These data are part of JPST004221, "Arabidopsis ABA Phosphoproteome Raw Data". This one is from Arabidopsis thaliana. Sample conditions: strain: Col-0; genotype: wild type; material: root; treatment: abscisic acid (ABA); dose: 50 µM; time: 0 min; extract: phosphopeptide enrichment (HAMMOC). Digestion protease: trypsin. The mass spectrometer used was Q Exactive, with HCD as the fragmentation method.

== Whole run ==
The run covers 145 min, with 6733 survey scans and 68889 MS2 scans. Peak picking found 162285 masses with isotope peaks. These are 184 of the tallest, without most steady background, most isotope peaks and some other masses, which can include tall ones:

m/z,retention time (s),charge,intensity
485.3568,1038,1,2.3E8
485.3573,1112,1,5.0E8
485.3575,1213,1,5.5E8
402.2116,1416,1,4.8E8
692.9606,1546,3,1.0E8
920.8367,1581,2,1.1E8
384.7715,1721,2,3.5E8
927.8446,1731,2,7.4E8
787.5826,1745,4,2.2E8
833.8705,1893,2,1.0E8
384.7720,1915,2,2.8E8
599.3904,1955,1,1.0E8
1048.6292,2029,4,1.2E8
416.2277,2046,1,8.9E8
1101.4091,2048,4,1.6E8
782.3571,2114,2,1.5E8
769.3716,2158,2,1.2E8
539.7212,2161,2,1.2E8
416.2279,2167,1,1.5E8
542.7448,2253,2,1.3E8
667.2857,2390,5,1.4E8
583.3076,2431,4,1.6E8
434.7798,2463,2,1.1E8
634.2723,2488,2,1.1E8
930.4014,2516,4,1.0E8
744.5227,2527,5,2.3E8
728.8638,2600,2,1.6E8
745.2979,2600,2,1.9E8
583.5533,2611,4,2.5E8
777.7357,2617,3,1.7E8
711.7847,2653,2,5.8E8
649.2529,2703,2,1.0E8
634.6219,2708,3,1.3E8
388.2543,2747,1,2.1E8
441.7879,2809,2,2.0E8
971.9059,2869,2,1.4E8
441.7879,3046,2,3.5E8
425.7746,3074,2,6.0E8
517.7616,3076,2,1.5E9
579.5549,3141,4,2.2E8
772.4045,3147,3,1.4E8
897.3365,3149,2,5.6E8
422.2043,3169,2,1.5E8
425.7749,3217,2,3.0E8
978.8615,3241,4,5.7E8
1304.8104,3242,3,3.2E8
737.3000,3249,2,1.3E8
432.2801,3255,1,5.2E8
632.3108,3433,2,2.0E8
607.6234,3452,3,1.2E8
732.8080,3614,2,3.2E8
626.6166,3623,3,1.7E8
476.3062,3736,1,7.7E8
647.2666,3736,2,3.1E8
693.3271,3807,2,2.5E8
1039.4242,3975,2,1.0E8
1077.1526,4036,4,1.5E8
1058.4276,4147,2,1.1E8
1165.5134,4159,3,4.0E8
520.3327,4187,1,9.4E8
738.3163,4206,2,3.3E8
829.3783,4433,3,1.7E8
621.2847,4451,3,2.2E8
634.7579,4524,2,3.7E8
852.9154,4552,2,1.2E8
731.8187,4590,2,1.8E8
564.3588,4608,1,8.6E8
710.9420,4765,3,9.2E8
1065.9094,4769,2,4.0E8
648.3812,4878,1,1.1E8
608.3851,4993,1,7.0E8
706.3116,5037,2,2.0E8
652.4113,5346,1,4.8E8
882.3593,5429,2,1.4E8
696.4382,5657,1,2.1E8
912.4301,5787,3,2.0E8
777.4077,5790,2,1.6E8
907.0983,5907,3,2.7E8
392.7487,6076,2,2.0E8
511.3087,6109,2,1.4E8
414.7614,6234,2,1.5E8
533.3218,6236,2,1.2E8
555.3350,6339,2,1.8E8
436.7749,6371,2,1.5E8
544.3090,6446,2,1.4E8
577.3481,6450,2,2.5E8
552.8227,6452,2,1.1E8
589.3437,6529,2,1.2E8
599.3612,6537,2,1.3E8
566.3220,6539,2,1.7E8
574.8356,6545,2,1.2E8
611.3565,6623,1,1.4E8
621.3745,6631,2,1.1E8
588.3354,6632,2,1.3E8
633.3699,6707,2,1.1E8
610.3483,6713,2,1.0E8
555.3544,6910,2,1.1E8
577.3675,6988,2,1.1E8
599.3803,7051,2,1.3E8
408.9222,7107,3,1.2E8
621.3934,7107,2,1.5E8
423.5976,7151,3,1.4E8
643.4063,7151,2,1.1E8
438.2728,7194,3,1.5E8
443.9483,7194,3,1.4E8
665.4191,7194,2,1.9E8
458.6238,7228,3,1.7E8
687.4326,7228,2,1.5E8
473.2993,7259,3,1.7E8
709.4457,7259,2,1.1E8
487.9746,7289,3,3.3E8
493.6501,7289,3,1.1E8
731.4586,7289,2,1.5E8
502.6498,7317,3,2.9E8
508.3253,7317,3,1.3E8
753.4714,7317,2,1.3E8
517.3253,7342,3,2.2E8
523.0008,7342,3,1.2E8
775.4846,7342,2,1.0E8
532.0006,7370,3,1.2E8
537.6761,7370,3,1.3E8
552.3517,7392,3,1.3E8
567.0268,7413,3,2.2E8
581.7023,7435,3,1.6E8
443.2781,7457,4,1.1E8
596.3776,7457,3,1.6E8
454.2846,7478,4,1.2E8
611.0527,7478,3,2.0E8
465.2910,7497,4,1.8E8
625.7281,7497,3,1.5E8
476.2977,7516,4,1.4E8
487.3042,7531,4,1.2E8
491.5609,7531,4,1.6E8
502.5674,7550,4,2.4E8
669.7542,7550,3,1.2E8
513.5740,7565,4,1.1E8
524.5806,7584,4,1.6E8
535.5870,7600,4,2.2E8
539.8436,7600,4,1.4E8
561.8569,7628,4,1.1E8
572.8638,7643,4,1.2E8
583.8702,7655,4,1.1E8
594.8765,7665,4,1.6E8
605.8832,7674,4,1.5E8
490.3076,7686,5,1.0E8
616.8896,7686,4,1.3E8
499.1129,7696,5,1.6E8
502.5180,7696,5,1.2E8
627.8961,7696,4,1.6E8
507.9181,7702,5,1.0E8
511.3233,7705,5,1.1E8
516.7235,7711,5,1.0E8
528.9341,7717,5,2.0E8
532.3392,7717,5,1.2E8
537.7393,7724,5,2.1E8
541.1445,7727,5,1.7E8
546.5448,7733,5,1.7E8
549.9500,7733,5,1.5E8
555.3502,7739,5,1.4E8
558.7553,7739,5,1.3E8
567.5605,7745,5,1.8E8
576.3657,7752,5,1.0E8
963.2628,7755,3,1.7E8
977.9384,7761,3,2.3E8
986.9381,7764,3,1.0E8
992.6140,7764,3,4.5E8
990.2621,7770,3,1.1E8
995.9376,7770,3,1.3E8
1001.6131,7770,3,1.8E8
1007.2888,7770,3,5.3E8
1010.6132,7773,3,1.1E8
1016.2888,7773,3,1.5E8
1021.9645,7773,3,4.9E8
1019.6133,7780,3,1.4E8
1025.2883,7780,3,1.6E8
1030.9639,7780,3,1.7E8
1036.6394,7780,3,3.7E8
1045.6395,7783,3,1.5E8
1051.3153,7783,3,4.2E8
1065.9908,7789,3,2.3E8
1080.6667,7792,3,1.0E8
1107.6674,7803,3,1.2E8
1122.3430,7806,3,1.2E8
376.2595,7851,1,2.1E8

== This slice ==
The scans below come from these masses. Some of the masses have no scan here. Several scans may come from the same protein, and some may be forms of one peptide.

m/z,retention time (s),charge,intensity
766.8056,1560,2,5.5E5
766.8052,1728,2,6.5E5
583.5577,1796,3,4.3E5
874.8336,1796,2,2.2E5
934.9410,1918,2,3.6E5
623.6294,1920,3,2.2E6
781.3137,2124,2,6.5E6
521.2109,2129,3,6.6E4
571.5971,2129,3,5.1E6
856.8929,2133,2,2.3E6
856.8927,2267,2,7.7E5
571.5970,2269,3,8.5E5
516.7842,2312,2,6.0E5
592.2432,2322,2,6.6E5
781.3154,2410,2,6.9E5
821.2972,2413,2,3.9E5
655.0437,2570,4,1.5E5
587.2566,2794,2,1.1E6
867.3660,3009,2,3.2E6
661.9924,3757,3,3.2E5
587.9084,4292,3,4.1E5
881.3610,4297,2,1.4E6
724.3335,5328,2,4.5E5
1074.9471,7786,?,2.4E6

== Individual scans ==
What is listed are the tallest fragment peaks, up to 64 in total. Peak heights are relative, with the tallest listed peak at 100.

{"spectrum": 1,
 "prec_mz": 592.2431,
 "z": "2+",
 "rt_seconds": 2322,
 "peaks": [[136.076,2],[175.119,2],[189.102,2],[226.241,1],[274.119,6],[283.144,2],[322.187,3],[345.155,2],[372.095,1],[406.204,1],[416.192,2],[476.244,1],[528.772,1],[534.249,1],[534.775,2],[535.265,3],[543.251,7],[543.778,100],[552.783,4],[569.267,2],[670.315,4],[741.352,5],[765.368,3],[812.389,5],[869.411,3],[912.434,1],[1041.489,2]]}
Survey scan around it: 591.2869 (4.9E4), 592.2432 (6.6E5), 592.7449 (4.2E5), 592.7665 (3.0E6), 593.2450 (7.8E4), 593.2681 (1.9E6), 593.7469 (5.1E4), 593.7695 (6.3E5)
Possible sequences:
- S(ph)FGAATYSSGR [near certain]
From: At1g31460 (At1g31460, Q9C863)
Fragment assignments:
| m/z | ion |
|---|---|
| 543.251 | prec-98^2 |
| 274.119 | b3-98 |
| 741.352 | y7 |
| 812.389 | y8 |
| 670.315 | y6 |
| 869.411 | y9 |
| 569.267 | y5 |
| 136.076 | immonium Y |
| 345.155 | b4-98 |
| 175.119 | y1 |
| 416.192 | b5-98 |
| 372.095 | b3 |
| 406.204 | y4 |

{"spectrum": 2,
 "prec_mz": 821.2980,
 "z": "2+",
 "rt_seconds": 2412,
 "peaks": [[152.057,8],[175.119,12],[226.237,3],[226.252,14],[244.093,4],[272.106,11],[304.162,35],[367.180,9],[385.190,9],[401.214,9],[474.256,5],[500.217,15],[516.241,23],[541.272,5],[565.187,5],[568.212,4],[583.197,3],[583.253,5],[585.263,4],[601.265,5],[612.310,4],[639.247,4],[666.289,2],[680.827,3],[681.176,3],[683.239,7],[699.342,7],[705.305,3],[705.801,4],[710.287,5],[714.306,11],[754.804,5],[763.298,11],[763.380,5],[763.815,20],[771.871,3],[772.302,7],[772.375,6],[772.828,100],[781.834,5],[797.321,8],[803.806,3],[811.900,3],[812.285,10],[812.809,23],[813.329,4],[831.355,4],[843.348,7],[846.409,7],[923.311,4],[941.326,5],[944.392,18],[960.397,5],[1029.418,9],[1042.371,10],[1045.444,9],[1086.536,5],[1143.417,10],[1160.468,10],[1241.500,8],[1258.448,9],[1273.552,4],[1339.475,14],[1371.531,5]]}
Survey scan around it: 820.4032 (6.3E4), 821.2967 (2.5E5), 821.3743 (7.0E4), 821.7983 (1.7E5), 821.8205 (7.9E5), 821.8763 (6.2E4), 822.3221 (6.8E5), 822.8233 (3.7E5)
Possible sequences:
- QDTS(ph)GEFSAAS(ph)PER [toss-up]
- QDT(ph)SGEFSAAS(ph)PER [toss-up]
Positional isomers that this scan does not fully resolve.
From: Cellulose synthase A catalytic subunit 3 [UDP-forming] (CESA3, Q941L0)
Fragment assignments (best match):
| m/z | ion |
|---|---|
| 304.162 | y2 |
| 944.392 | y8 |
| 175.119 | y1 |
| 812.285 | prec-18^2 |
| 401.214 | y3 |
| 797.321 | y7 |
| 772.302 | prec-98^2 |
| 846.409 | y8-98 |
| 699.342 | y7-98 |
| 541.272 | y5-98 |
| 710.287 | y6 |
| 612.310 | y6-98 |
| 568.212 | y4 |
| 244.093 | b2 |
| 639.247 | y5 |
| 681.176 | b6-17 |

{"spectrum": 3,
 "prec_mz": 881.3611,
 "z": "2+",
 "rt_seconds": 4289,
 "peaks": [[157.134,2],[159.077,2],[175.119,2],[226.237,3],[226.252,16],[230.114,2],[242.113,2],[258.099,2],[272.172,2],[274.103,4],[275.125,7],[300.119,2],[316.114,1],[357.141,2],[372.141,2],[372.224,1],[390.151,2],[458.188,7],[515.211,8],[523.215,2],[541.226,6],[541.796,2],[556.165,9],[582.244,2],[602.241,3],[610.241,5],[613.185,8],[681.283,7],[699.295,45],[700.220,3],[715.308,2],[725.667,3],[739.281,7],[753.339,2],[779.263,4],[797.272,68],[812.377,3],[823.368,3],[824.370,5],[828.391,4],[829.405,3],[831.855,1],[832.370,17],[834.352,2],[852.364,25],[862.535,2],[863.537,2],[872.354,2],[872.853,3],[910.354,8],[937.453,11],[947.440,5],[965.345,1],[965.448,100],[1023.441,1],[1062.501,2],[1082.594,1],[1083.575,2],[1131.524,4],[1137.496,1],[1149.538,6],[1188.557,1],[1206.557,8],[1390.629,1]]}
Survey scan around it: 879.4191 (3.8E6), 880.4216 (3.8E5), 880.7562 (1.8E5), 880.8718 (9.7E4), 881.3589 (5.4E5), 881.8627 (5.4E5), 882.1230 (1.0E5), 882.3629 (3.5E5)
Possible sequences:
- HHDGYELLPSGPSDS(ph)A [very likely]
From: Putative calcium-transporting ATPase 11, plasma membrane-type (ACA11, Q9M2L4)
Fragment assignments:
| m/z | ion |
|---|---|
| 965.448 | b8 |
| 797.272 | y8 |
| 699.295 | y8-98 |
| 852.364 | b7 |
| 832.370 | prec-98^2 |
| 937.453 | a8 |
| 556.165 | y5 |
| 910.354 | y9 |
| 1206.557 | b11 |
| 515.211 | y6-98 |
| 613.185 | y6 |
| 458.188 | y5-98 |
| 275.125 | b2 |
| 739.281 | b6 |
| 541.226 | internal PSGPSD |
| 1149.538 | b10 |
| 947.440 | b8-18 |
| 610.241 | b5 |
| 824.370 | a7 |
| 274.103 | y3-98 |
| 779.263 | y8-18 |
| 1131.524 | b10-18 |
| 812.377 | y9-98 |
| 602.241 | y7-98 |
| 872.853 | prec-17^2 |
| 700.220 | y7 |
| 390.151 | b3 |
| 872.354 | prec-18^2 |
| 159.077 | y2-98 |
| 1062.501 | b9 |
| 372.141 | b3-18 |
| 834.352 | b7-18 |
| 753.339 | b14^2 |
| 357.141 | internal GPSD |
| 242.113 | internal PSG |
| 582.244 | a5 |
| 300.119 | internal PSD |
| 1023.441 | y10 |
| 1390.629 | b13 |
| 1188.557 | b11-18 |

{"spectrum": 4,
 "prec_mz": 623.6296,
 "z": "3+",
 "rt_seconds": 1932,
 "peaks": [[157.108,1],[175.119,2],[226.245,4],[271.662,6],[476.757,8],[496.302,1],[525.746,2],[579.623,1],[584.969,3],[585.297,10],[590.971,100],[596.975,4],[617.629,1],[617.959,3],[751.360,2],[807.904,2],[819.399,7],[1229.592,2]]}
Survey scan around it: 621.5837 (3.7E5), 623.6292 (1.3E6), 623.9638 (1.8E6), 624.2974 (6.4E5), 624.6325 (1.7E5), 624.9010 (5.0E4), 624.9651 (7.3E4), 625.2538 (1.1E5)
Possible sequences:
- RLPYSSDVNQS(ph)PNRR [very likely]
From: Cellulose synthase A catalytic subunit 3 [UDP-forming] (CESA3, Q941L0)
Fragment assignments:
| m/z | ion |
|---|---|
| 590.971 | prec-98^3 |
| 476.757 | y8-98^2 |
| 819.399 | b7 |
| 271.662 | y4^2 |
| 617.959 | prec-17^3 |
| 807.904 | y14-98^2 |
| 1229.592 | b11-98 |
| 751.360 | y13-98^2 |
| 525.746 | y8^2 |
| 175.119 | y1 |
| 617.629 | prec-18^3 |
| 157.108 | y1-18 |

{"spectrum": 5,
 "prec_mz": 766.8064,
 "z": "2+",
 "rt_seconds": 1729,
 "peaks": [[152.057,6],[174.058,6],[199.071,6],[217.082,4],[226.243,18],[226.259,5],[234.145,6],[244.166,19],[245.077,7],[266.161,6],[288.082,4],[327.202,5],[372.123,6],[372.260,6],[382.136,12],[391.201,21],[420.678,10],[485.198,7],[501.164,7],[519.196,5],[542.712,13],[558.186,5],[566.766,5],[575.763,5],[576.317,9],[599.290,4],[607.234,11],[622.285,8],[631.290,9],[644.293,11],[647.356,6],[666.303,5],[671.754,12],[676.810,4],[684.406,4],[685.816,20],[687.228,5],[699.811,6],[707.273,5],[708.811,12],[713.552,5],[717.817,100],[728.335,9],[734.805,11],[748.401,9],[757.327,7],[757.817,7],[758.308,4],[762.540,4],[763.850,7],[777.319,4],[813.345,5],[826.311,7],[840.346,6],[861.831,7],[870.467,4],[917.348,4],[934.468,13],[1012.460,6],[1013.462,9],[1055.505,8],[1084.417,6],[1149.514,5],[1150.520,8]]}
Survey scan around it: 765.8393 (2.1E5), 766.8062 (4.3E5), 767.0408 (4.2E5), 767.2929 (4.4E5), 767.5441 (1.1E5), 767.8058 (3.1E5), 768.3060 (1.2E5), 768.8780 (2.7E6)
Possible sequences:
- (ac)-MES(ph)EGETAGKPM(ox)K [near certain]
From: Cellulose synthase A catalytic subunit 3 [UDP-forming] (CESA3, Q941L0)
Fragment assignments:
| m/z | ion |
|---|---|
| 717.817 | prec-98^2 |
| 391.201 | y3 |
| 934.468 | y9 |
| 734.805 | prec-64^2 |
| 748.401 | y7 |
| 631.290 | y12-98^2 |
| 576.317 | y5 |
| 501.164 | b4-98 |
| 647.356 | y6 |
| 372.123 | b3-98 |
| 174.058 | b1 |
| 327.202 | y3-64 |
| 566.766 | y11-98^2 |
| 687.228 | b6-98 |
| 558.186 | b5-98 |
| 870.467 | y9-64 |
| 684.406 | y7-64 |

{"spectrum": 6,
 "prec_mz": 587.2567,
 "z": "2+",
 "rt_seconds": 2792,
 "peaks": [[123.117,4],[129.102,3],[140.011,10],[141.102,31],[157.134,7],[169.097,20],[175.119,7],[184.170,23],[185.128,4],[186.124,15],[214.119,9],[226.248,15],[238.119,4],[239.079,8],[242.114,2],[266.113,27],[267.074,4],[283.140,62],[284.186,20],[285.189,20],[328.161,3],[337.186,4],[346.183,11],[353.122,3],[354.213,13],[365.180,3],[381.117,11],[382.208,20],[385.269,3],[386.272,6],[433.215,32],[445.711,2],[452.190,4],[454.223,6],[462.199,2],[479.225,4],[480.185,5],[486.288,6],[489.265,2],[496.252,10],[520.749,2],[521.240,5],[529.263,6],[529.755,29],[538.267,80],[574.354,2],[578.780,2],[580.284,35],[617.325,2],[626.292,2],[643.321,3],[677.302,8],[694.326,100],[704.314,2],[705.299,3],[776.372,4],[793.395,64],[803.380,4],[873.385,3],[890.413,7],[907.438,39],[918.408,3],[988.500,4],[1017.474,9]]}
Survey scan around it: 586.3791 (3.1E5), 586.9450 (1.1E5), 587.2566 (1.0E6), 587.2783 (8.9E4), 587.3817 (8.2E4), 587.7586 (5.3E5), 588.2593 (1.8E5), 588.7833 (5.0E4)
Possible sequences:
- S(ph)VNVNFSGNR [near certain]
From: At1g31460 (At1g31460, Q9C863)
Fragment assignments:
| m/z | ion |
|---|---|
| 694.326 | y6 |
| 538.267 | prec-98^2 |
| 793.395 | y7 |
| 283.140 | b3-98 |
| 907.438 | y8 |
| 580.284 | y5 |
| 433.215 | y4 |
| 169.097 | b2-98 |
| 382.208 | b4-98 |
| 186.124 | internal VN-28 |
| 346.183 | y3 |
| 381.117 | b3 |
| 140.011 | a1 |
| 496.252 | b5-98 |
| 214.119 | internal VN |
| 677.302 | y6-17 |
| 239.079 | a2 |
| 175.119 | y1 |
| 890.413 | y8-17 |
| 454.223 | y8^2 |
| 480.185 | b4 |
| 267.074 | b2 |
| 988.500 | y9-18 |
| 452.190 | a4 |
| 776.372 | y7-17 |
| 643.321 | b6-98 |
| 328.161 | internal NVN |
| 353.122 | a3 |
| 445.711 | y8-17^2 |

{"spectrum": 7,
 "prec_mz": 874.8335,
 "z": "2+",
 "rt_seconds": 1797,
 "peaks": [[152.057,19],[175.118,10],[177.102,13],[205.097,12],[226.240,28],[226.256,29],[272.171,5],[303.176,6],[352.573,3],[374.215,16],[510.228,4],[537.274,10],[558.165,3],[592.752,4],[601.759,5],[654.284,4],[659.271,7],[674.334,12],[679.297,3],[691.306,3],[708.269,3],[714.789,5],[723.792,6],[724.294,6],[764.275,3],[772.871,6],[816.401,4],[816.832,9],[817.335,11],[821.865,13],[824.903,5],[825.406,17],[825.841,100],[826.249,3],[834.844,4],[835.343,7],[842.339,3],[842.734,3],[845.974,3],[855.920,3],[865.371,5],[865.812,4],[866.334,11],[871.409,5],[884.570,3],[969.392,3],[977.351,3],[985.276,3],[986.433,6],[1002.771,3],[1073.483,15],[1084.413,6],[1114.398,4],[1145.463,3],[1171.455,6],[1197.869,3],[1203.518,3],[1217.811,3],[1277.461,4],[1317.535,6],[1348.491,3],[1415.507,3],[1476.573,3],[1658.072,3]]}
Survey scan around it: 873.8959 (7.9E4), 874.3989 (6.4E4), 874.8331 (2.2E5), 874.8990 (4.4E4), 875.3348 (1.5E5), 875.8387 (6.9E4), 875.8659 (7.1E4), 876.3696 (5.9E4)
Possible sequences:
- GFEDESDS(ph)QHYAQR [near certain]
From: F14L17.11 protein (F14L17.11, Q9M9S8)
Fragment assignments:
| m/z | ion |
|---|---|
| 825.841 | prec-98^2 |
| 374.215 | y3 |
| 1073.483 | y9-98 |
| 177.102 | a2 |
| 674.334 | y5 |
| 205.097 | b2 |
| 866.334 | prec-17^2 |
| 537.274 | y4 |
| 175.118 | y1 |
| 659.271 | y11-98^2 |
| 986.433 | y8-98 |
| 303.176 | y2 |
| 1171.455 | y9 |
| 724.294 | y12-98^2 M+1 |
| 1317.535 | y11-98 |
| 1084.413 | y8 |
| 723.792 | y12-98^2 |
| 601.759 | y10-98^2 |
| 871.409 | y7-98 |
| 1277.461 | b11-98 |
| 865.812 | prec-18^2 |
| 1114.398 | b10-98 |
| 969.392 | y7 |
| 1476.573 | b13-98 |
| 1415.507 | y11 |
| 1348.491 | b12-98 |
| 708.269 | y11^2 |
| 764.275 | y12-17^2 |
| 977.351 | b9-98 |

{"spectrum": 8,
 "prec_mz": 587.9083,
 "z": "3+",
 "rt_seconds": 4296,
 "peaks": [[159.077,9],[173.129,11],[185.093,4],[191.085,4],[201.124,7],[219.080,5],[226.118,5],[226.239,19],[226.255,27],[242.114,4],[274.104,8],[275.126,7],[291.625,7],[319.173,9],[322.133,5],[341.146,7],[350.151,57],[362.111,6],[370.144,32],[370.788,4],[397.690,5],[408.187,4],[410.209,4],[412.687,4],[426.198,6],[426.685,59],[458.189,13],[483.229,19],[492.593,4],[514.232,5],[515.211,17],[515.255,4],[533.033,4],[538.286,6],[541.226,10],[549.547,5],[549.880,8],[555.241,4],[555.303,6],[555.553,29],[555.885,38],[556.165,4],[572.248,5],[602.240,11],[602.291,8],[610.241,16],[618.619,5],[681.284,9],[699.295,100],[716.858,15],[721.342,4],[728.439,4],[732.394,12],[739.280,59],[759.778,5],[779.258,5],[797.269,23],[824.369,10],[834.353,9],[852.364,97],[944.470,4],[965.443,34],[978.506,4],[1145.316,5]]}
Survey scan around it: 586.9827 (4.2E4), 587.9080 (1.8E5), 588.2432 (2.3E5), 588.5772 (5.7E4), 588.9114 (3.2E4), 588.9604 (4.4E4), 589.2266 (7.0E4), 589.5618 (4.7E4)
The same neutral mass as scan 3, at another charge and at about the same time. Recurring here: scan 3's b2, b5, b6, b7, b8, y5 and y8.
Possible sequences:
- HHDGYELLPSGPSDS(ph)A [likely]
- HHDGYELLPSGPS(ph)DSA [long shot]
Positional isomers that this scan does not fully resolve.
From: Putative calcium-transporting ATPase 11, plasma membrane-type (ACA11, Q9M2L4)
Fragment assignments (best match):
| m/z | ion |
|---|---|
| 699.295 | y8-98 |
| 852.364 | b7 |
| 426.685 | b7^2 |
| 739.280 | b6 |
| 965.443 | b8 |
| 370.144 | b6^2 |
| 797.269 | y8 |
| 483.229 | b8^2 |
| 515.211 | y6-98 |
| 610.241 | b5 |
| 458.189 | y5-98 |
| 602.240 | y7-98 |
| 824.369 | a7 |
| 541.226 | internal PSGPSD |
| 834.353 | b7-18 |
| 159.077 | y2-98 |
| 274.104 | y3-98 |
| 275.126 | b2 |
| 426.198 | internal PSGPS |
| 779.258 | y8-18 |
| 556.165 | y5 |
| 185.093 | internal PS |
| 242.114 | internal PSG |

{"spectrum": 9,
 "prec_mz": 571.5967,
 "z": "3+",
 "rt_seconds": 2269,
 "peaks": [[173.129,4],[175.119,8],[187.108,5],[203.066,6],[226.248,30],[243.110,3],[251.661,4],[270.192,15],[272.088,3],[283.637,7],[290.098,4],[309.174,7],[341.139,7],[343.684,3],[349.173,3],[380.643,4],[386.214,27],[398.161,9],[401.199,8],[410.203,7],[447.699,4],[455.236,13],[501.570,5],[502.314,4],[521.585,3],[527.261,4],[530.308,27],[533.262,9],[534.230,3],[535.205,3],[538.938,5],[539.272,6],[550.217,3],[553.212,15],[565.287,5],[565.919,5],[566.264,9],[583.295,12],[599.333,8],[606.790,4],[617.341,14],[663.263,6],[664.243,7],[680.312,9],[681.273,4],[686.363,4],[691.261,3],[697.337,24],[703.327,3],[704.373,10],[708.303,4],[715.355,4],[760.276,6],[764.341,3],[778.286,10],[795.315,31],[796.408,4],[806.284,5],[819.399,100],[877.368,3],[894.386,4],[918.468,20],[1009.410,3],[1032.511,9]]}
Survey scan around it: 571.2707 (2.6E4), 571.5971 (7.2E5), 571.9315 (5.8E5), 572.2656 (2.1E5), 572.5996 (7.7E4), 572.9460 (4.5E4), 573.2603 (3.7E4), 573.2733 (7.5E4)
Compared with scan 4, this peptide measures about 156.10 Da lighter. Shared peaks include scan 4's b7 and y1. Moved by the same mass, divided by the ion's charge: scan 4's y8^2 to 447.699 (y7^2 here).
Possible sequences:
- RLPYSSDVNQS(ph)PNR [near certain]
From: Cellulose synthase A catalytic subunit 3 [UDP-forming] (CESA3, Q941L0)
Fragment assignments:
| m/z | ion |
|---|---|
| 819.399 | b7 |
| 795.315 | y6 |
| 530.308 | b4 |
| 386.214 | y3 |
| 697.337 | y6-98 |
| 918.468 | b8 |
| 553.212 | y4 |
| 270.192 | b2 |
| 617.341 | b5 |
| 455.236 | y4-98 |
| 583.295 | y5-98 |
| 778.286 | y6-17 |
| 704.373 | b6 |
| 398.161 | y6^2 |
| 1032.511 | b9 |
| 175.119 | y1 |
| 599.333 | b5-18 |
| 401.199 | b7-18^2 |
| 664.243 | y5-17 |
| 410.203 | b7^2 |
| 341.139 | y5^2 |
| 309.174 | b5^2 |
| 663.263 | y5-18 |
| 203.066 | internal SD |
| 539.272 | prec-98^3 M+1 |
| 565.919 | prec-17^3 |
| 538.938 | prec-98^3 |
| 447.699 | y7^2 |
| 894.386 | y7 |
| 796.408 | y7-98 |
| 290.098 | internal SSD |
| 686.363 | b6-18 |
| 502.314 | a4 |
| 681.273 | y5 |
| 343.684 | b6-18^2 |
| 272.088 | internal SSD-18 |
| 535.205 | y4-18 |
| 1009.410 | y8 |
| 550.217 | internal PYSSD |
| 349.173 | y6-98^2 |
| 243.110 | internal NQ |

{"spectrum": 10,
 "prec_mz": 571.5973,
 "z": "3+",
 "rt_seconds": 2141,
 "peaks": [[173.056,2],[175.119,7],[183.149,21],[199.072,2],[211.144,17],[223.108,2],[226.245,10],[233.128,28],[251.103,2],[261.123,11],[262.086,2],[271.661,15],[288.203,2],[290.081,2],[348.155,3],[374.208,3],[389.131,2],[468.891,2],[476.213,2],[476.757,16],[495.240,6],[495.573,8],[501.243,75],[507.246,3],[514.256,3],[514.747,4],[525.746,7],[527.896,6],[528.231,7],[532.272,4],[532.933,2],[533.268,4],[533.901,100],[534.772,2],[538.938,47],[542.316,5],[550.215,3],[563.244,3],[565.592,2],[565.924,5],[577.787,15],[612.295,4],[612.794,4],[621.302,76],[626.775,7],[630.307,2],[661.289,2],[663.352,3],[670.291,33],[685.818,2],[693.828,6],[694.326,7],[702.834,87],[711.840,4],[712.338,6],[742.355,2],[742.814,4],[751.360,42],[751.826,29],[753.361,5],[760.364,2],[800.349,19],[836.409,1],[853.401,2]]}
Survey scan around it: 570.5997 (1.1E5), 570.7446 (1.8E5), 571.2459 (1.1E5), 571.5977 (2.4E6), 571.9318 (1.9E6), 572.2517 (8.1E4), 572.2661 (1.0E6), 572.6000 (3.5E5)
Against scan 4, this peptide measures about 156.10 Da lighter. Recurring here: scan 4's y1, y4^2 and y8^2.
Possible sequences:
- LPYSSDVNQS(ph)PNRR [near certain]
From: Cellulose synthase A catalytic subunit 3 [UDP-forming] (CESA3, Q941L0)
Fragment assignments:
| m/z | ion |
|---|---|
| 533.901 | y13^3 |
| 702.834 | y12-98^2 |
| 621.302 | y11-98^2 |
| 538.938 | prec-98^3 |
| 751.360 | y13-98^2 |
| 670.291 | y11^2 |
| 751.826 | y12^2 |
| 233.128 | internal PY-28 |
| 183.149 | a2 |
| 800.349 | y13^2 |
| 211.144 | b2 |
| 476.757 | y8-98^2 |
| 577.787 | y10-98^2 |
| 271.661 | y4^2 |
| 261.123 | internal PY |
| 626.775 | y10^2 |
| 175.119 | y1 |
| 525.746 | y8^2 |
| 565.924 | prec-17^3 |
| 542.316 | y4 |
| 742.814 | y12-18^2 |
| 550.215 | internal PYSSD |
| 348.155 | internal PYS |
| 374.208 | b3 |
| 565.592 | prec-18^3 |
| 251.103 | internal YS |
| 661.289 | y11-18^2 |
| 223.108 | internal YS-28 |
| 476.213 | y7^2 |

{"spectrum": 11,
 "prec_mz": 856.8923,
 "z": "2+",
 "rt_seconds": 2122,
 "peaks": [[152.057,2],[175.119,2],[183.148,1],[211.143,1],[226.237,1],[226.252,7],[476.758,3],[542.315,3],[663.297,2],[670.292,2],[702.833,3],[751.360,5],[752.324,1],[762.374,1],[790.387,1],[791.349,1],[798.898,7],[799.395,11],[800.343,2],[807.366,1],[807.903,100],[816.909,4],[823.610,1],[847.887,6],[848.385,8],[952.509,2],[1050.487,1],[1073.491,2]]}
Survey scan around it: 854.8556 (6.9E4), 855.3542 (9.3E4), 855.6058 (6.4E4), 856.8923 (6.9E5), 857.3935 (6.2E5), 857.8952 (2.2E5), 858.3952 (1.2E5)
Same neutral mass as scan 10, at another charge and at about the same time. Shared peaks include that scan's b2, y1, y4, y11^2 and y13^2.
Possible sequences:
- LPYSSDVNQS(ph)PNRR [near certain]
From: Cellulose synthase A catalytic subunit 3 [UDP-forming] (CESA3, Q941L0)
Fragment assignments:
| m/z | ion |
|---|---|
| 807.903 | prec-98^2 |
| 848.385 | prec-17^2 |
| 847.887 | prec-18^2 |
| 751.360 | y13-98^2 |
| 702.833 | y12-98^2 |
| 476.758 | y8-98^2 |
| 542.315 | y4 |
| 663.297 | b6 |
| 175.119 | y1 |
| 670.292 | y11^2 |
| 800.343 | y13^2 |
| 952.509 | y8-98 |
| 1073.491 | b10-98 |
| 1050.487 | y8 |
| 211.143 | b2 |
| 791.349 | y13-18^2 |
| 762.374 | b7 |
| 183.148 | a2 |

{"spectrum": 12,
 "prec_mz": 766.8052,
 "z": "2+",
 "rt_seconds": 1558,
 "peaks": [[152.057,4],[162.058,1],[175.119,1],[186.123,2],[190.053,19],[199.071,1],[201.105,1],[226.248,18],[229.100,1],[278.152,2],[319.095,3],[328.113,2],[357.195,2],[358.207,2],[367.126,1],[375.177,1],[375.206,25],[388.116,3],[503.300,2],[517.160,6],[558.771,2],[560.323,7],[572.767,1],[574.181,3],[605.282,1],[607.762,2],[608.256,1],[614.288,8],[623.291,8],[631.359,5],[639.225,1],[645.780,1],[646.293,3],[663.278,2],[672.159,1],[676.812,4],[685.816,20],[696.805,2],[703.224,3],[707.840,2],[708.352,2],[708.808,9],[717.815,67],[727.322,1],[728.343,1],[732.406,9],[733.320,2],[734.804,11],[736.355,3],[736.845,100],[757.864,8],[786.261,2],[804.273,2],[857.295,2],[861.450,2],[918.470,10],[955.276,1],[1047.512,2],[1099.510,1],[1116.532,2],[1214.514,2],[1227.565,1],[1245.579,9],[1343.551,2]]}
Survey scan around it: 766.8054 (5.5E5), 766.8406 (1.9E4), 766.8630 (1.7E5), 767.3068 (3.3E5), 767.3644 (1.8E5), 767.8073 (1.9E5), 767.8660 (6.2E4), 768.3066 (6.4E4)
Possible sequences:
- (ac)-M(ox)ES(ph)EGETAGKPMK [near certain]
From: Cellulose synthase A catalytic subunit 3 [UDP-forming] (CESA3, Q941L0)
Fragment assignments:
| m/z | ion |
|---|---|
| 717.815 | prec-98^2 |
| 375.206 | y3 |
| 190.053 | b1 |
| 734.804 | prec-64^2 |
| 918.470 | y9 |
| 732.406 | y7 |
| 1245.579 | y12-98 |
| 623.291 | y12-98^2 |
| 560.323 | y5 |
| 517.160 | b4-98 |
| 631.359 | y6 |
| 703.224 | b6-98 |
| 388.116 | b3-98 |
| 319.095 | b2 |
| 574.181 | b5-98 |
| 861.450 | y8 |
| 558.771 | y11-98^2 |
| 1047.512 | y10 |
| 503.300 | y4 |
| 1116.532 | y11-98 |
| 804.273 | b7-98 |
| 278.152 | y2 |
| 357.195 | y3-18 |
| 186.123 | internal GK |
| 1343.551 | y12 |
| 607.762 | y11^2 |
| 358.207 | internal TAGK |
| 663.278 | y12-18^2 |
| 1214.514 | y11 |
| 162.058 | a1 |
| 201.105 | internal PM-28 |
| 955.276 | b8-18 |
| 229.100 | internal PM |
| 672.159 | b5 |

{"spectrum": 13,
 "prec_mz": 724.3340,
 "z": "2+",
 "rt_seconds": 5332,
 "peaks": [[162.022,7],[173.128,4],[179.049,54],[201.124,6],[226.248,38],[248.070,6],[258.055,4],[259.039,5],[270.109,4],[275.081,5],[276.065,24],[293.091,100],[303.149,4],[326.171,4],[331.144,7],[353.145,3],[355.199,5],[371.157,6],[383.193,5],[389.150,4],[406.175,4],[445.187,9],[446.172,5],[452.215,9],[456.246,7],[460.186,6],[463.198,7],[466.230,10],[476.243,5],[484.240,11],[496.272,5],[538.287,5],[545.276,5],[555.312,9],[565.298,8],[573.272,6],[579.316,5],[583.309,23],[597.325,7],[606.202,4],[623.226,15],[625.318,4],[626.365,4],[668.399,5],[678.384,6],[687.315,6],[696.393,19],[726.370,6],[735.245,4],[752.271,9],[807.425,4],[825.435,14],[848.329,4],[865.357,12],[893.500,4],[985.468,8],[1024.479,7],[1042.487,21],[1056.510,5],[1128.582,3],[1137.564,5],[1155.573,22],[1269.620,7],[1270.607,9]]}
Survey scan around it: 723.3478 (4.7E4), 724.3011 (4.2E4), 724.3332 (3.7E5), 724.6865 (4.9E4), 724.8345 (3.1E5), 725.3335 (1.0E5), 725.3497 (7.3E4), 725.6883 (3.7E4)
Possible sequences:
- VTGPDILEC(cam)GINC(cam) [near certain]
From: Cellulose synthase A catalytic subunit 3 [UDP-forming] (CESA3, Q941L0)
Fragment assignments:
| m/z | ion |
|---|---|
| 293.091 | y2 |
| 179.049 | y1 |
| 276.065 | y2-17 |
| 583.309 | b6 |
| 1155.573 | b11 |
| 1042.487 | b10 |
| 696.393 | b7 |
| 623.226 | y5 |
| 825.435 | b8 |
| 865.357 | y7 |
| 555.312 | a6 |
| 445.187 | y4-18 |
| 452.215 | b5-18 |
| 752.271 | y6 |
| 565.298 | b6-18 |
| 985.468 | b9 |
| 331.144 | internal C(cam)GI |
| 1024.479 | b10-18 |
| 463.198 | y4 |
| 1269.620 | b12 |
| 678.384 | b7-18 |
| 371.157 | internal TGPD |
| 460.186 | internal LEC(cam)G |
| 201.124 | b2 |
| 446.172 | y4-17 |
| 275.081 | y2-18 |
| 668.399 | a7 |
| 1137.564 | b11-18 |
| 355.199 | b4 |
| 383.193 | internal GPDI |
| 606.202 | y5-17 |
| 807.425 | b8-18 |
| 406.175 | y3 |
| 326.171 | internal PDI |
| 270.109 | internal GPD |
| 173.128 | a2 |
| 848.329 | y7-17 |
| 389.150 | y3-17 |
| 735.245 | y6-17 |

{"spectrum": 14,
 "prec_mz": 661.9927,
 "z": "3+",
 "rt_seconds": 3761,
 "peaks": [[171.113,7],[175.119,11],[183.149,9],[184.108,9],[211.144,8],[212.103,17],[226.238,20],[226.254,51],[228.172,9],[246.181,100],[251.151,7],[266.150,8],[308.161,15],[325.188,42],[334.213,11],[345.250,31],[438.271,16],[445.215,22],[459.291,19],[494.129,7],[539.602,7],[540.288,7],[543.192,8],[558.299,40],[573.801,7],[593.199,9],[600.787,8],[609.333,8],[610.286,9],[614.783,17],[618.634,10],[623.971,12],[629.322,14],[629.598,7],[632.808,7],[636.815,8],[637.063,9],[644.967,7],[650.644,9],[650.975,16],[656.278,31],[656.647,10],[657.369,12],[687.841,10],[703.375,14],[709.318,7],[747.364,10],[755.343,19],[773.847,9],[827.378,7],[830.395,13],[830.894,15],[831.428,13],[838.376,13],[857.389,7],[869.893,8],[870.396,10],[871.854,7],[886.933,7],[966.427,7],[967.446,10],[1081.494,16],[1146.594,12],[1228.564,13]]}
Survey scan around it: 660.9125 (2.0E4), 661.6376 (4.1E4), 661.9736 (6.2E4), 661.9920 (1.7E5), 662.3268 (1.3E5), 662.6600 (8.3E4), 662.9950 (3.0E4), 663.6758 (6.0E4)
Possible sequences:
- NPIISIHDQGAGGNC(triox)NVVK [very likely]
From: Probable phosphoribosylformylglycinamidine synthase, chloroplastic/mitochondrial (At1g74260, Q9M8D3)
Fragment assignments:
| m/z | ion |
|---|---|
| 246.181 | y2 |
| 325.188 | b3 |
| 345.250 | y3 |
| 459.291 | y4 |
| 212.103 | b2 |
| 438.271 | b4 |
| 308.161 | b3-17 |
| 830.894 | y16^2 M+1 |
| 838.376 | y8 |
| 830.395 | y16^2 |
| 1146.594 | b11 |
| 623.971 | y18^3 |
| 687.841 | b14^2 |
| 870.396 | b17^2 M+1 |
| 610.286 | y5 |
| 228.172 | y2-18 |
| 773.847 | y15^2 |
| 184.108 | a2 |
| 869.893 | b17^2 |
| 966.427 | y10 |
| 573.801 | b11^2 |
| 886.933 | y17^2 |

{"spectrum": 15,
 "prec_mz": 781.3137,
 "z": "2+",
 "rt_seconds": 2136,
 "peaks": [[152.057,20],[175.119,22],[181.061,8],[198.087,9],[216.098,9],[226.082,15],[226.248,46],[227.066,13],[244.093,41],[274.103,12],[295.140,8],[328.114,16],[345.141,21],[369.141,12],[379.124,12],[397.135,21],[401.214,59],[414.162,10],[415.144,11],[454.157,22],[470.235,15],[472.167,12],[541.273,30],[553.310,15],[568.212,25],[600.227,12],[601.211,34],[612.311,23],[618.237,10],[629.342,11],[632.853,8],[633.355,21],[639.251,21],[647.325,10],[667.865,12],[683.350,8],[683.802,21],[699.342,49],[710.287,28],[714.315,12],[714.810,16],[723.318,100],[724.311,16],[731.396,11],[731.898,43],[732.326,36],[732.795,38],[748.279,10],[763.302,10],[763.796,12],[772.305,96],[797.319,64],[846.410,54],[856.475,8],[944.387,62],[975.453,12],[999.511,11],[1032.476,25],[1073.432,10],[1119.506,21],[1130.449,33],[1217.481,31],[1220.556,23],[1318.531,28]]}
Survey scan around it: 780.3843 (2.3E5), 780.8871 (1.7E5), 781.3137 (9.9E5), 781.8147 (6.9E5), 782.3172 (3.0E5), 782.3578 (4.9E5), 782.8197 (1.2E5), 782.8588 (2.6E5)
Possible sequences:
- QDTSGEFSAAS(ph)PER [near certain]
From: Cellulose synthase A catalytic subunit 3 [UDP-forming] (CESA3, Q941L0)
Fragment assignments:
| m/z | ion |
|---|---|
| 772.305 | prec-18^2 |
| 797.319 | y7 |
| 944.387 | y8 |
| 401.214 | y3 |
| 846.410 | y8-98 |
| 699.342 | y7-98 |
| 244.093 | b2 |
| 732.326 | prec-98^2 |
| 601.211 | b6-17 |
| 1130.449 | y10 |
| 1217.481 | y11 |
| 541.273 | y5-98 |
| 1318.531 | y12 |
| 710.287 | y6 |
| 1032.476 | y10-98 |
| 568.212 | y4 |
| 612.311 | y6-98 |
| 1220.556 | y12-98 |
| 175.119 | y1 |
| 1119.506 | y11-98 |
| 345.141 | b3 |
| 639.251 | y5 |
| 328.114 | b3-17 |
| 226.082 | b2-18 |
| 470.235 | y4-98 |
| 227.066 | b2-17 |
| 274.103 | internal SGE |
| 472.167 | b5-17 |
| 975.453 | y9-98 |
| 600.227 | b6-18 |
| 415.144 | b4-17 |
| 618.237 | b6 |
| 1073.432 | y9 |
| 748.279 | b7-17 |
| 414.162 | b4-18 |
| 216.098 | a2 |

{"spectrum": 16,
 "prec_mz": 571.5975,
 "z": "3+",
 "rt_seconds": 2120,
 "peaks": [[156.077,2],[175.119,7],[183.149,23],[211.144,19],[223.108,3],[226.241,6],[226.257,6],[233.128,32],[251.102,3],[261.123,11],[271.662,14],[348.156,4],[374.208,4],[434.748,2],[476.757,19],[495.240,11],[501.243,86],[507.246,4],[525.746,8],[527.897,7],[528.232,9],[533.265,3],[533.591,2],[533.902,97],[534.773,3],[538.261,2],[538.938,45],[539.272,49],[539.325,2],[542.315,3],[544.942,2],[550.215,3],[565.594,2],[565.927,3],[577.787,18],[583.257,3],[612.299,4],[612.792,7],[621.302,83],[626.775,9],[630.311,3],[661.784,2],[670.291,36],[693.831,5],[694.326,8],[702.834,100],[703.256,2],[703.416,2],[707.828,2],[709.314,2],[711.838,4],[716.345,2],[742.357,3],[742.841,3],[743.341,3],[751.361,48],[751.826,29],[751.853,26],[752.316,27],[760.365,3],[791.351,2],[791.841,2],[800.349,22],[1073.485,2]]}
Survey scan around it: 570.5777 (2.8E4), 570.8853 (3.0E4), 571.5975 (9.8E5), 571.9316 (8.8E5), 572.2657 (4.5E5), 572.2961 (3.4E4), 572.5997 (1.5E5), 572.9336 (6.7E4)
The same precursor as scan 10 and at about the same time. The peaks in common include scan 10's y4, y4^2, y8^2, y10^2, y11^2, y12^2, y13^2 and y13^3.
Possible sequences:
- LPYSSDVNQS(ph)PNRR [near certain]
From: Cellulose synthase A catalytic subunit 3 [UDP-forming] (CESA3, Q941L0)
Fragment assignments:
| m/z | ion |
|---|---|
| 702.834 | y12-98^2 |
| 533.902 | y13^3 |
| 621.302 | y11-98^2 |
| 539.272 | prec-98^3 M+1 |
| 751.361 | y13-98^2 |
| 538.938 | prec-98^3 |
| 670.291 | y11^2 |
| 233.128 | internal PY-28 |
| 751.826 | y12^2 |
| 183.149 | a2 |
| 800.349 | y13^2 |
| 211.144 | b2 |
| 476.757 | y8-98^2 |
| 577.787 | y10-98^2 |
| 271.662 | y4^2 |
| 261.123 | internal PY |
| 626.775 | y10^2 |
| 525.746 | y8^2 |
| 175.119 | y1 |
| 348.156 | internal PYS |
| 374.208 | b3 |
| 542.315 | y4 |
| 223.108 | internal YS-28 |
| 550.215 | internal PYSSD |
| 251.102 | internal YS |
| 583.257 | y9^2 |
| 565.927 | prec-17^3 |
| 661.784 | y11-17^2 |
| 565.594 | prec-18^3 |
| 709.314 | y5 |
| 791.841 | y13-17^2 |
| 791.351 | y13-18^2 |
| 1073.485 | b10-98 |

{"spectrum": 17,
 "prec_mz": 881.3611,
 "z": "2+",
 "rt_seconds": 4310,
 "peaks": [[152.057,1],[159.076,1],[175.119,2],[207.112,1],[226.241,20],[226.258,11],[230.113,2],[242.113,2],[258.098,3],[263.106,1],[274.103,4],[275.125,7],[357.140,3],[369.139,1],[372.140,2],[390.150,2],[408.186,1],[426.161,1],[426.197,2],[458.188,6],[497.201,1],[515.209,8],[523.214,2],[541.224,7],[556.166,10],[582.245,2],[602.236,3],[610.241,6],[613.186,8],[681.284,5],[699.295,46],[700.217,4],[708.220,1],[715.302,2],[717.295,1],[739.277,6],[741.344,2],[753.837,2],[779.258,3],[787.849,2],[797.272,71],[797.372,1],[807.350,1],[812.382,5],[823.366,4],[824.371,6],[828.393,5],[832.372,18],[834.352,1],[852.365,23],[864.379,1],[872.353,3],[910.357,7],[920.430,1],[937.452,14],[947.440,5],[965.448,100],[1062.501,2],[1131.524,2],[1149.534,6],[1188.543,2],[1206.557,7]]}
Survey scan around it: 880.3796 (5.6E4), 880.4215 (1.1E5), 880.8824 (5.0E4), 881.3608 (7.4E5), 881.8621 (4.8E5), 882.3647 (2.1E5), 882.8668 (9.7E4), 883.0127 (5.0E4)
The same precursor as scan 3 and at about the same time. A modification may sit on another residue here, which would move the fragments between the two sites. Recurring here: scan 3's b9, b10, b11, y5, y6, y7, y8 and y9.
Possible sequences:
- HHDGYELLPSGPS(ph)DSA [toss-up]
- HHDGYELLPSGPSDS(ph)A [toss-up]
Positional isomers that this scan does not fully resolve.
From: Putative calcium-transporting ATPase 11, plasma membrane-type (ACA11, Q9M2L4)
Fragment assignments (best match):
| m/z | ion |
|---|---|
| 965.448 | b8 |
| 797.272 | y8 |
| 699.295 | y8-98 |
| 852.365 | b7 |
| 832.372 | prec-98^2 |
| 937.452 | a8 |
| 556.166 | y5 |
| 613.186 | y6 |
| 515.209 | y6-98 |
| 910.357 | y9 |
| 275.125 | b2 |
| 1206.557 | b11 |
| 824.371 | a7 |
| 1149.534 | b10 |
| 458.188 | y5-98 |
| 739.277 | b6 |
| 610.241 | b5 |
| 947.440 | b8-18 |
| 812.382 | y9-98 |
| 274.103 | y3-18 |
| 700.217 | y7 |
| 779.258 | y8-18 |
| 602.236 | y7-98 |
| 872.353 | prec-18^2 |
| 372.140 | b3-18 |
| 1062.501 | b9 |
| 390.150 | b3 |
| 1131.524 | b10-18 |
| 582.245 | a5 |
| 1188.543 | b11-18 |
| 787.849 | b15-98^2 |
| 242.113 | internal PSG |
| 159.076 | y2-18 |
| 834.352 | b7-18 |

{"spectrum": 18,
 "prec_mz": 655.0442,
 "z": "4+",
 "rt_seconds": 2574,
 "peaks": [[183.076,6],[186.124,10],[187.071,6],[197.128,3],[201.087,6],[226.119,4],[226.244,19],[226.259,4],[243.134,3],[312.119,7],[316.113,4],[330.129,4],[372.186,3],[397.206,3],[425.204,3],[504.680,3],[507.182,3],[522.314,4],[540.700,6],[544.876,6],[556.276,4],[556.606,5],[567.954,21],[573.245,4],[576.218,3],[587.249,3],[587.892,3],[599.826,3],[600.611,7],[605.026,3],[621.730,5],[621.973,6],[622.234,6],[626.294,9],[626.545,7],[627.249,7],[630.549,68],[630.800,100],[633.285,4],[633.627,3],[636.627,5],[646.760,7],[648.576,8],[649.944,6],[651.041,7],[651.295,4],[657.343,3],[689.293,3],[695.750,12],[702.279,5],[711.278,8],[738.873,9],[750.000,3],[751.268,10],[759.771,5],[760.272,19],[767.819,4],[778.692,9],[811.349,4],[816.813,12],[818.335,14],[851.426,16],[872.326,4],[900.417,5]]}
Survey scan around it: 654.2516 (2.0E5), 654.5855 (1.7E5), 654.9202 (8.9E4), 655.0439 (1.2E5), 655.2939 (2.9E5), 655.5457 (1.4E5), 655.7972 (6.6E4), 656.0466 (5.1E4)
Possible sequences:
- GKGEEMGEPQYDKEVS(ph)HNHLPR [very likely]
From: Cellulose synthase A catalytic subunit 3 [UDP-forming] (CESA3, Q941L0)
Fragment assignments:
| m/z | ion |
|---|---|
| 630.800 | prec-98^4 M+1 |
| 630.549 | prec-98^4 |
| 851.426 | y14-98^2 |
| 818.335 | b8 |
| 186.124 | b2 |
| 738.873 | y12-98^2 |
| 600.611 | y14^3 |
| 900.417 | y14^2 |
| 811.349 | y20^3 |
| 226.119 | b3-17 |
| 522.314 | y4 |
| 316.113 | internal GEE |
| 657.343 | y11-98^2 |
| 599.826 | y10-98^2 |
| 689.293 | b7 |
| 372.186 | b4 |

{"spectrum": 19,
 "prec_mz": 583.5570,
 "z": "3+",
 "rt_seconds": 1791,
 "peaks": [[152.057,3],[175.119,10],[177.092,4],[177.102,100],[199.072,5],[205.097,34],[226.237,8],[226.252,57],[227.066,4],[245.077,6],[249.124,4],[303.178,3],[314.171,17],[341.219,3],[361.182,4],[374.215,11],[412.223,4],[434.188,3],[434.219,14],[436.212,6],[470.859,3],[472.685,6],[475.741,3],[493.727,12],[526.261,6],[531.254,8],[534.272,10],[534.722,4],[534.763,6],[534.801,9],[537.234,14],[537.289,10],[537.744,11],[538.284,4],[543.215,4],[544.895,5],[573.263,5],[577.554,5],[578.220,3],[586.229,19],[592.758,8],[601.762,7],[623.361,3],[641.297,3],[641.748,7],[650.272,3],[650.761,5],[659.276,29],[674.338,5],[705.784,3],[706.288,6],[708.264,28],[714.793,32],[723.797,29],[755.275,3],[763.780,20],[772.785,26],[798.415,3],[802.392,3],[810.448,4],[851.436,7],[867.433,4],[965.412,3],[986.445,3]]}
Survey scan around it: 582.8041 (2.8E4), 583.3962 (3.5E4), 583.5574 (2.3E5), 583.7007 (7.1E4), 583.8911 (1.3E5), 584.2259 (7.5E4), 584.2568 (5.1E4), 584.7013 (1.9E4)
Same neutral mass as scan 7, in a different charge state and at about the same time. The peaks in common include scan 7's b2, y1, y2, y3, y5 and y11^2.
Possible sequences:
- GFEDESDS(ph)QHYAQR [near certain]
From: F14L17.11 protein (F14L17.11, Q9M9S8)
Fragment assignments:
| m/z | ion |
|---|---|
| 177.102 | a2 |
| 205.097 | b2 |
| 659.276 | y11-98^2 |
| 723.797 | y12-98^2 |
| 708.264 | y11^2 |
| 772.785 | y12^2 |
| 763.780 | y12-18^2 |
| 586.229 | y9^2 |
| 493.727 | y8-98^2 |
| 374.215 | y3 |
| 175.119 | y1 |
| 641.748 | y10-18^2 |
| 601.762 | y10-98^2 |
| 436.212 | y7-98^2 |
| 245.077 | internal ED |
| 674.338 | y5 |
| 577.554 | prec-18^3 |
| 227.066 | internal ED-18 |
| 802.392 | y6 |
| 303.178 | y2 |
| 986.445 | y8-98 |

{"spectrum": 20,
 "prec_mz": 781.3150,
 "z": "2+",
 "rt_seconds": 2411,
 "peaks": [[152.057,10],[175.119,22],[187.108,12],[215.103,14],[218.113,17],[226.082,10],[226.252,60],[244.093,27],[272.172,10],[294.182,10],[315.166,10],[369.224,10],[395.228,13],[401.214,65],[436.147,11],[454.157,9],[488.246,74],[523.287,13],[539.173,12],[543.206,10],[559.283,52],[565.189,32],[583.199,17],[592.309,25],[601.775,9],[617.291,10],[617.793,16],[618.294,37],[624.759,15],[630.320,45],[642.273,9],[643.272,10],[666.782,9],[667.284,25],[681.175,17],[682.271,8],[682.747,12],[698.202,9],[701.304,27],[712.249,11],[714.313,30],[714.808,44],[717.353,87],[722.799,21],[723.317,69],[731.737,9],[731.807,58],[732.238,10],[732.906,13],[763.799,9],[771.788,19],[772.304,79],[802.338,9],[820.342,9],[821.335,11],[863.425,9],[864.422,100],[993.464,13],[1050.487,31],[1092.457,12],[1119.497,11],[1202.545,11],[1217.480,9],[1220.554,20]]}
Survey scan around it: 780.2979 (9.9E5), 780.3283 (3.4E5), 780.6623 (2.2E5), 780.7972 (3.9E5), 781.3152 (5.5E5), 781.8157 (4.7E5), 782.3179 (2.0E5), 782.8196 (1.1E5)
Same precursor as scan 15, but 5 min later. A modification may sit on another residue here, which would move the fragments between the two sites. The peaks in common include that scan's b2, y1, y3 and y11.
Possible sequences:
- QDTS(ph)GEFSAASPER [very likely]
From: Cellulose synthase A catalytic subunit 3 [UDP-forming] (CESA3, Q941L0)
Fragment assignments:
| m/z | ion |
|---|---|
| 864.422 | y8 |
| 717.353 | y7 |
| 772.304 | prec-18^2 |
| 488.246 | y4 |
| 401.214 | y3 |
| 559.283 | y5 |
| 630.320 | y6 |
| 1050.487 | y10 |
| 244.093 | b2 |
| 175.119 | y1 |
| 1220.554 | y12-98 |
| 681.175 | b6-17 |
| 993.464 | y9 |
| 1119.497 | y11-98 |
| 226.082 | b2-18 |
| 698.202 | b6 |
| 1217.480 | y11 |

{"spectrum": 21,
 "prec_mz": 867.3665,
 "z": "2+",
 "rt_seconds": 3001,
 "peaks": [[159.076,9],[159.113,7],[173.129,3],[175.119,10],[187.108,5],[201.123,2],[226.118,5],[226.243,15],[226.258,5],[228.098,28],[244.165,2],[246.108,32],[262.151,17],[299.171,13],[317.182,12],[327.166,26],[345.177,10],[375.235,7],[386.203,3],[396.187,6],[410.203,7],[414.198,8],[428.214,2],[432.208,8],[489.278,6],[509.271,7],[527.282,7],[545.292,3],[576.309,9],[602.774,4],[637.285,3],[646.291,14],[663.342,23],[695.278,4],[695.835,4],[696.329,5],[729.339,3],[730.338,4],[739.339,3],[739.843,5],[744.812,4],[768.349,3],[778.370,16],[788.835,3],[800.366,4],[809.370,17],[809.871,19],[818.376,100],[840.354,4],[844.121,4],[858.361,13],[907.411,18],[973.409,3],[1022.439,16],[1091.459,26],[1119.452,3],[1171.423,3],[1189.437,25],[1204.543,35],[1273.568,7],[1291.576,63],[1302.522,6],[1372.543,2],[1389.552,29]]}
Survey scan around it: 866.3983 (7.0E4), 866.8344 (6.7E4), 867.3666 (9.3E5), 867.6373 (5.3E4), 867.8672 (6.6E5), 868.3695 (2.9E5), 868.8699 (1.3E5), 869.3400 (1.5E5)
Possible sequences:
- TGSVSLS(ph)DEDSSNLSR [near certain]
From: At1g31460 (At1g31460, Q9C863)
Fragment assignments:
| m/z | ion |
|---|---|
| 818.376 | prec-98^2 |
| 1291.576 | y12-98 |
| 1204.543 | y11-98 |
| 246.108 | b3 |
| 1389.552 | y12 |
| 228.098 | b3-18 |
| 1091.459 | y10-98 |
| 327.166 | b4-18 |
| 1189.437 | y10 |
| 663.342 | y6 |
| 907.411 | y8 |
| 262.151 | y2 |
| 778.370 | y7 |
| 1022.439 | y9 |
| 646.291 | y12-98^2 |
| 858.361 | prec-18^2 |
| 317.182 | a4 |
| 175.119 | y1 |
| 345.177 | b4 |
| 576.309 | y5 |
| 159.076 | b2 |
| 414.198 | b5-18 |
| 432.208 | b5 |
| 527.282 | b6-18 |
| 159.113 | internal SV-28 |
| 375.235 | y3 |
| 1302.522 | y11 |
| 489.278 | y4 |
| 187.108 | internal SV |
| 739.843 | y14-98^2 M+1 |
| 602.774 | y11-98^2 |
| 744.812 | y13^2 |
| 695.278 | y12^2 |
| 173.129 | internal SL-28 |
| 739.339 | y14-98^2 |
| 545.292 | b6 |
| 729.339 | b8-98 |
| 1171.423 | y10-18 |
| 973.409 | b10-98 |
| 201.123 | internal SL |

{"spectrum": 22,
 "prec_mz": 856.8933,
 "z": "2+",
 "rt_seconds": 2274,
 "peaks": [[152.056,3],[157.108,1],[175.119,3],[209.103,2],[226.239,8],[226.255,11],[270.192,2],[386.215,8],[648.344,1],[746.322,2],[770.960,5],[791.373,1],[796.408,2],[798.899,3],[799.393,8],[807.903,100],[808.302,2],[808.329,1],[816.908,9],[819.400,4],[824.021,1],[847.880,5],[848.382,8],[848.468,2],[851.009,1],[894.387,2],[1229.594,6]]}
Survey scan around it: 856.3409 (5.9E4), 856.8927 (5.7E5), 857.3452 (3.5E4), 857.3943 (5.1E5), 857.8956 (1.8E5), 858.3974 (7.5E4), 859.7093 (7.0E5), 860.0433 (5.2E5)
The same neutral mass as scan 9, in a different charge state and at about the same time. Recurring here: that scan's b2, b7, y1, y3 and y7.
Possible sequences:
- RLPYSSDVNQS(ph)PNR [very likely]
From: Cellulose synthase A catalytic subunit 3 [UDP-forming] (CESA3, Q941L0)
Fragment assignments:
| m/z | ion |
|---|---|
| 807.903 | prec-98^2 |
| 848.382 | prec-17^2 |
| 386.215 | y3 |
| 1229.594 | b11-98 |
| 847.880 | prec-18^2 |
| 819.400 | b7 |
| 175.119 | y1 |
| 796.408 | y7-98 |
| 270.192 | b2 |
| 894.387 | y7 |
| 157.108 | y1-18 |

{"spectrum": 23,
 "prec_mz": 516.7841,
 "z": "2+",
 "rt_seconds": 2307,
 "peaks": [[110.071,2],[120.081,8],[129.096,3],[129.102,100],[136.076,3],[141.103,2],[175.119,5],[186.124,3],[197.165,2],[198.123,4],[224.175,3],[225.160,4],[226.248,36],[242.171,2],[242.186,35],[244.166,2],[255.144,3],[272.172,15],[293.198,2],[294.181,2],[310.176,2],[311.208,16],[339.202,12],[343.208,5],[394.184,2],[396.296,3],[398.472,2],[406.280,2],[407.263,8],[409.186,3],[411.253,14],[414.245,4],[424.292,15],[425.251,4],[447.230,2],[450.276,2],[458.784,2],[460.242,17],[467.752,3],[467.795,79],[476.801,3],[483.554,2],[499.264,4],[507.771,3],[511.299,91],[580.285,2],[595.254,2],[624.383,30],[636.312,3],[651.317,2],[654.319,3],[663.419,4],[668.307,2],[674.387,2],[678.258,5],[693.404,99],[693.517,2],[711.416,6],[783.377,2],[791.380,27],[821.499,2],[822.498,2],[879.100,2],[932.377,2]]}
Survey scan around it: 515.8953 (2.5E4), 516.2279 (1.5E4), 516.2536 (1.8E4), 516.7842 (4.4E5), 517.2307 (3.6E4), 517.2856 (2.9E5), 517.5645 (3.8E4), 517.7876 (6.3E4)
Possible sequences:
- LKS(ph)LPAAPR [near certain]
From: At1g31460 (At1g31460, Q9C863)
Fragment assignments:
| m/z | ion |
|---|---|
| 693.404 | y7-98 |
| 511.299 | y5 |
| 467.795 | prec-98^2 |
| 242.186 | b2 |
| 624.383 | y6 |
| 791.380 | y7 |
| 460.242 | y8^2 |
| 311.208 | b3-98 |
| 424.292 | b4-98 |
| 272.172 | y2 |
| 411.253 | y8-98^2 |
| 175.119 | y1 |
| 343.208 | y3 |
| 663.419 | b7-98 |
| 225.160 | b2-17 |
| 414.245 | y4 |
| 224.175 | b2-18 |
| 255.144 | y2-17 |
| 409.186 | b3 |
| 821.499 | y8-98 |

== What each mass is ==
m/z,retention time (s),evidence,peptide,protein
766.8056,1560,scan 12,(ac)-M(ox)ES(ph)EGETAGKPMK,CESA3
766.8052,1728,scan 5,(ac)-MES(ph)EGETAGKPM(ox)K,CESA3
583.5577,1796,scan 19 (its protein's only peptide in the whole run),GFEDESDS(ph)QHYAQR,F14L17.11 (rests on one peptide)
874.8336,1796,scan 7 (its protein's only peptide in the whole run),GFEDESDS(ph)QHYAQR,F14L17.11 (rests on one peptide)
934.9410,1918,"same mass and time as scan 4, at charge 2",RLPYSSDVNQS(ph)PNRR,CESA3
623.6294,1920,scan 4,RLPYSSDVNQS(ph)PNRR,CESA3
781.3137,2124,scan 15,QDTSGEFSAAS(ph)PER,CESA3
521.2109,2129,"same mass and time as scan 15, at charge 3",QDTSGEFSAAS(ph)PER,CESA3
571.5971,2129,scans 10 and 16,LPYSSDVNQS(ph)PNRR,CESA3
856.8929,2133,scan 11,LPYSSDVNQS(ph)PNRR,CESA3
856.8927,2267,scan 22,RLPYSSDVNQS(ph)PNR,CESA3
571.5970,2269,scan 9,RLPYSSDVNQS(ph)PNR,CESA3
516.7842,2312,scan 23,LKS(ph)LPAAPR,At1g31460 (Q9C863)
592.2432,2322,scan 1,S(ph)FGAATYSSGR,At1g31460 (Q9C863)
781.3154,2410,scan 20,QDTS(ph)GEFSAASPER,CESA3
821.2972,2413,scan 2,QDTS(ph)GEFSAAS(ph)PER (site uncertain),CESA3
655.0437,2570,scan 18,GKGEEMGEPQYDKEVS(ph)HNHLPR,CESA3
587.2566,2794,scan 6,S(ph)VNVNFSGNR,At1g31460 (Q9C863)
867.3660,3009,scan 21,TGSVSLS(ph)DEDSSNLSR,At1g31460 (Q9C863)
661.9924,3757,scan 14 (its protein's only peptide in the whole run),NPIISIHDQGAGGNC(triox)NVVK,At1g74260 (rests on one peptide)
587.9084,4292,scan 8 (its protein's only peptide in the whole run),HHDGYELLPSGPSDS(ph)A (site uncertain),ACA11 (rests on one peptide)
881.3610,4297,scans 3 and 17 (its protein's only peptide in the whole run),HHDGYELLPSGPSDS(ph)A,ACA11 (rests on one peptide)
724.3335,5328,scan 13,VTGPDILEC(cam)GINC(cam),CESA3
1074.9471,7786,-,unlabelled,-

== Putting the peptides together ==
- Scans 1, 6, 21 and 23: 4 peptides of At1g31460 (At1g31460, Q9C863). These scans cover residues 55-63, 84-93, 100-115 and 234-244 of its 301 residues.
- Scans 2, 4, 5, 9, 10, 11, 12, 13, 15, 16, 18, 20 and 22: 7 peptides of Cellulose synthase A catalytic subunit 3 [UDP-forming] (CESA3, Q941L0). These scans cover residues 1-13, 115-136, 141-154, 166-180 and 1053-1065 of its 1065 residues.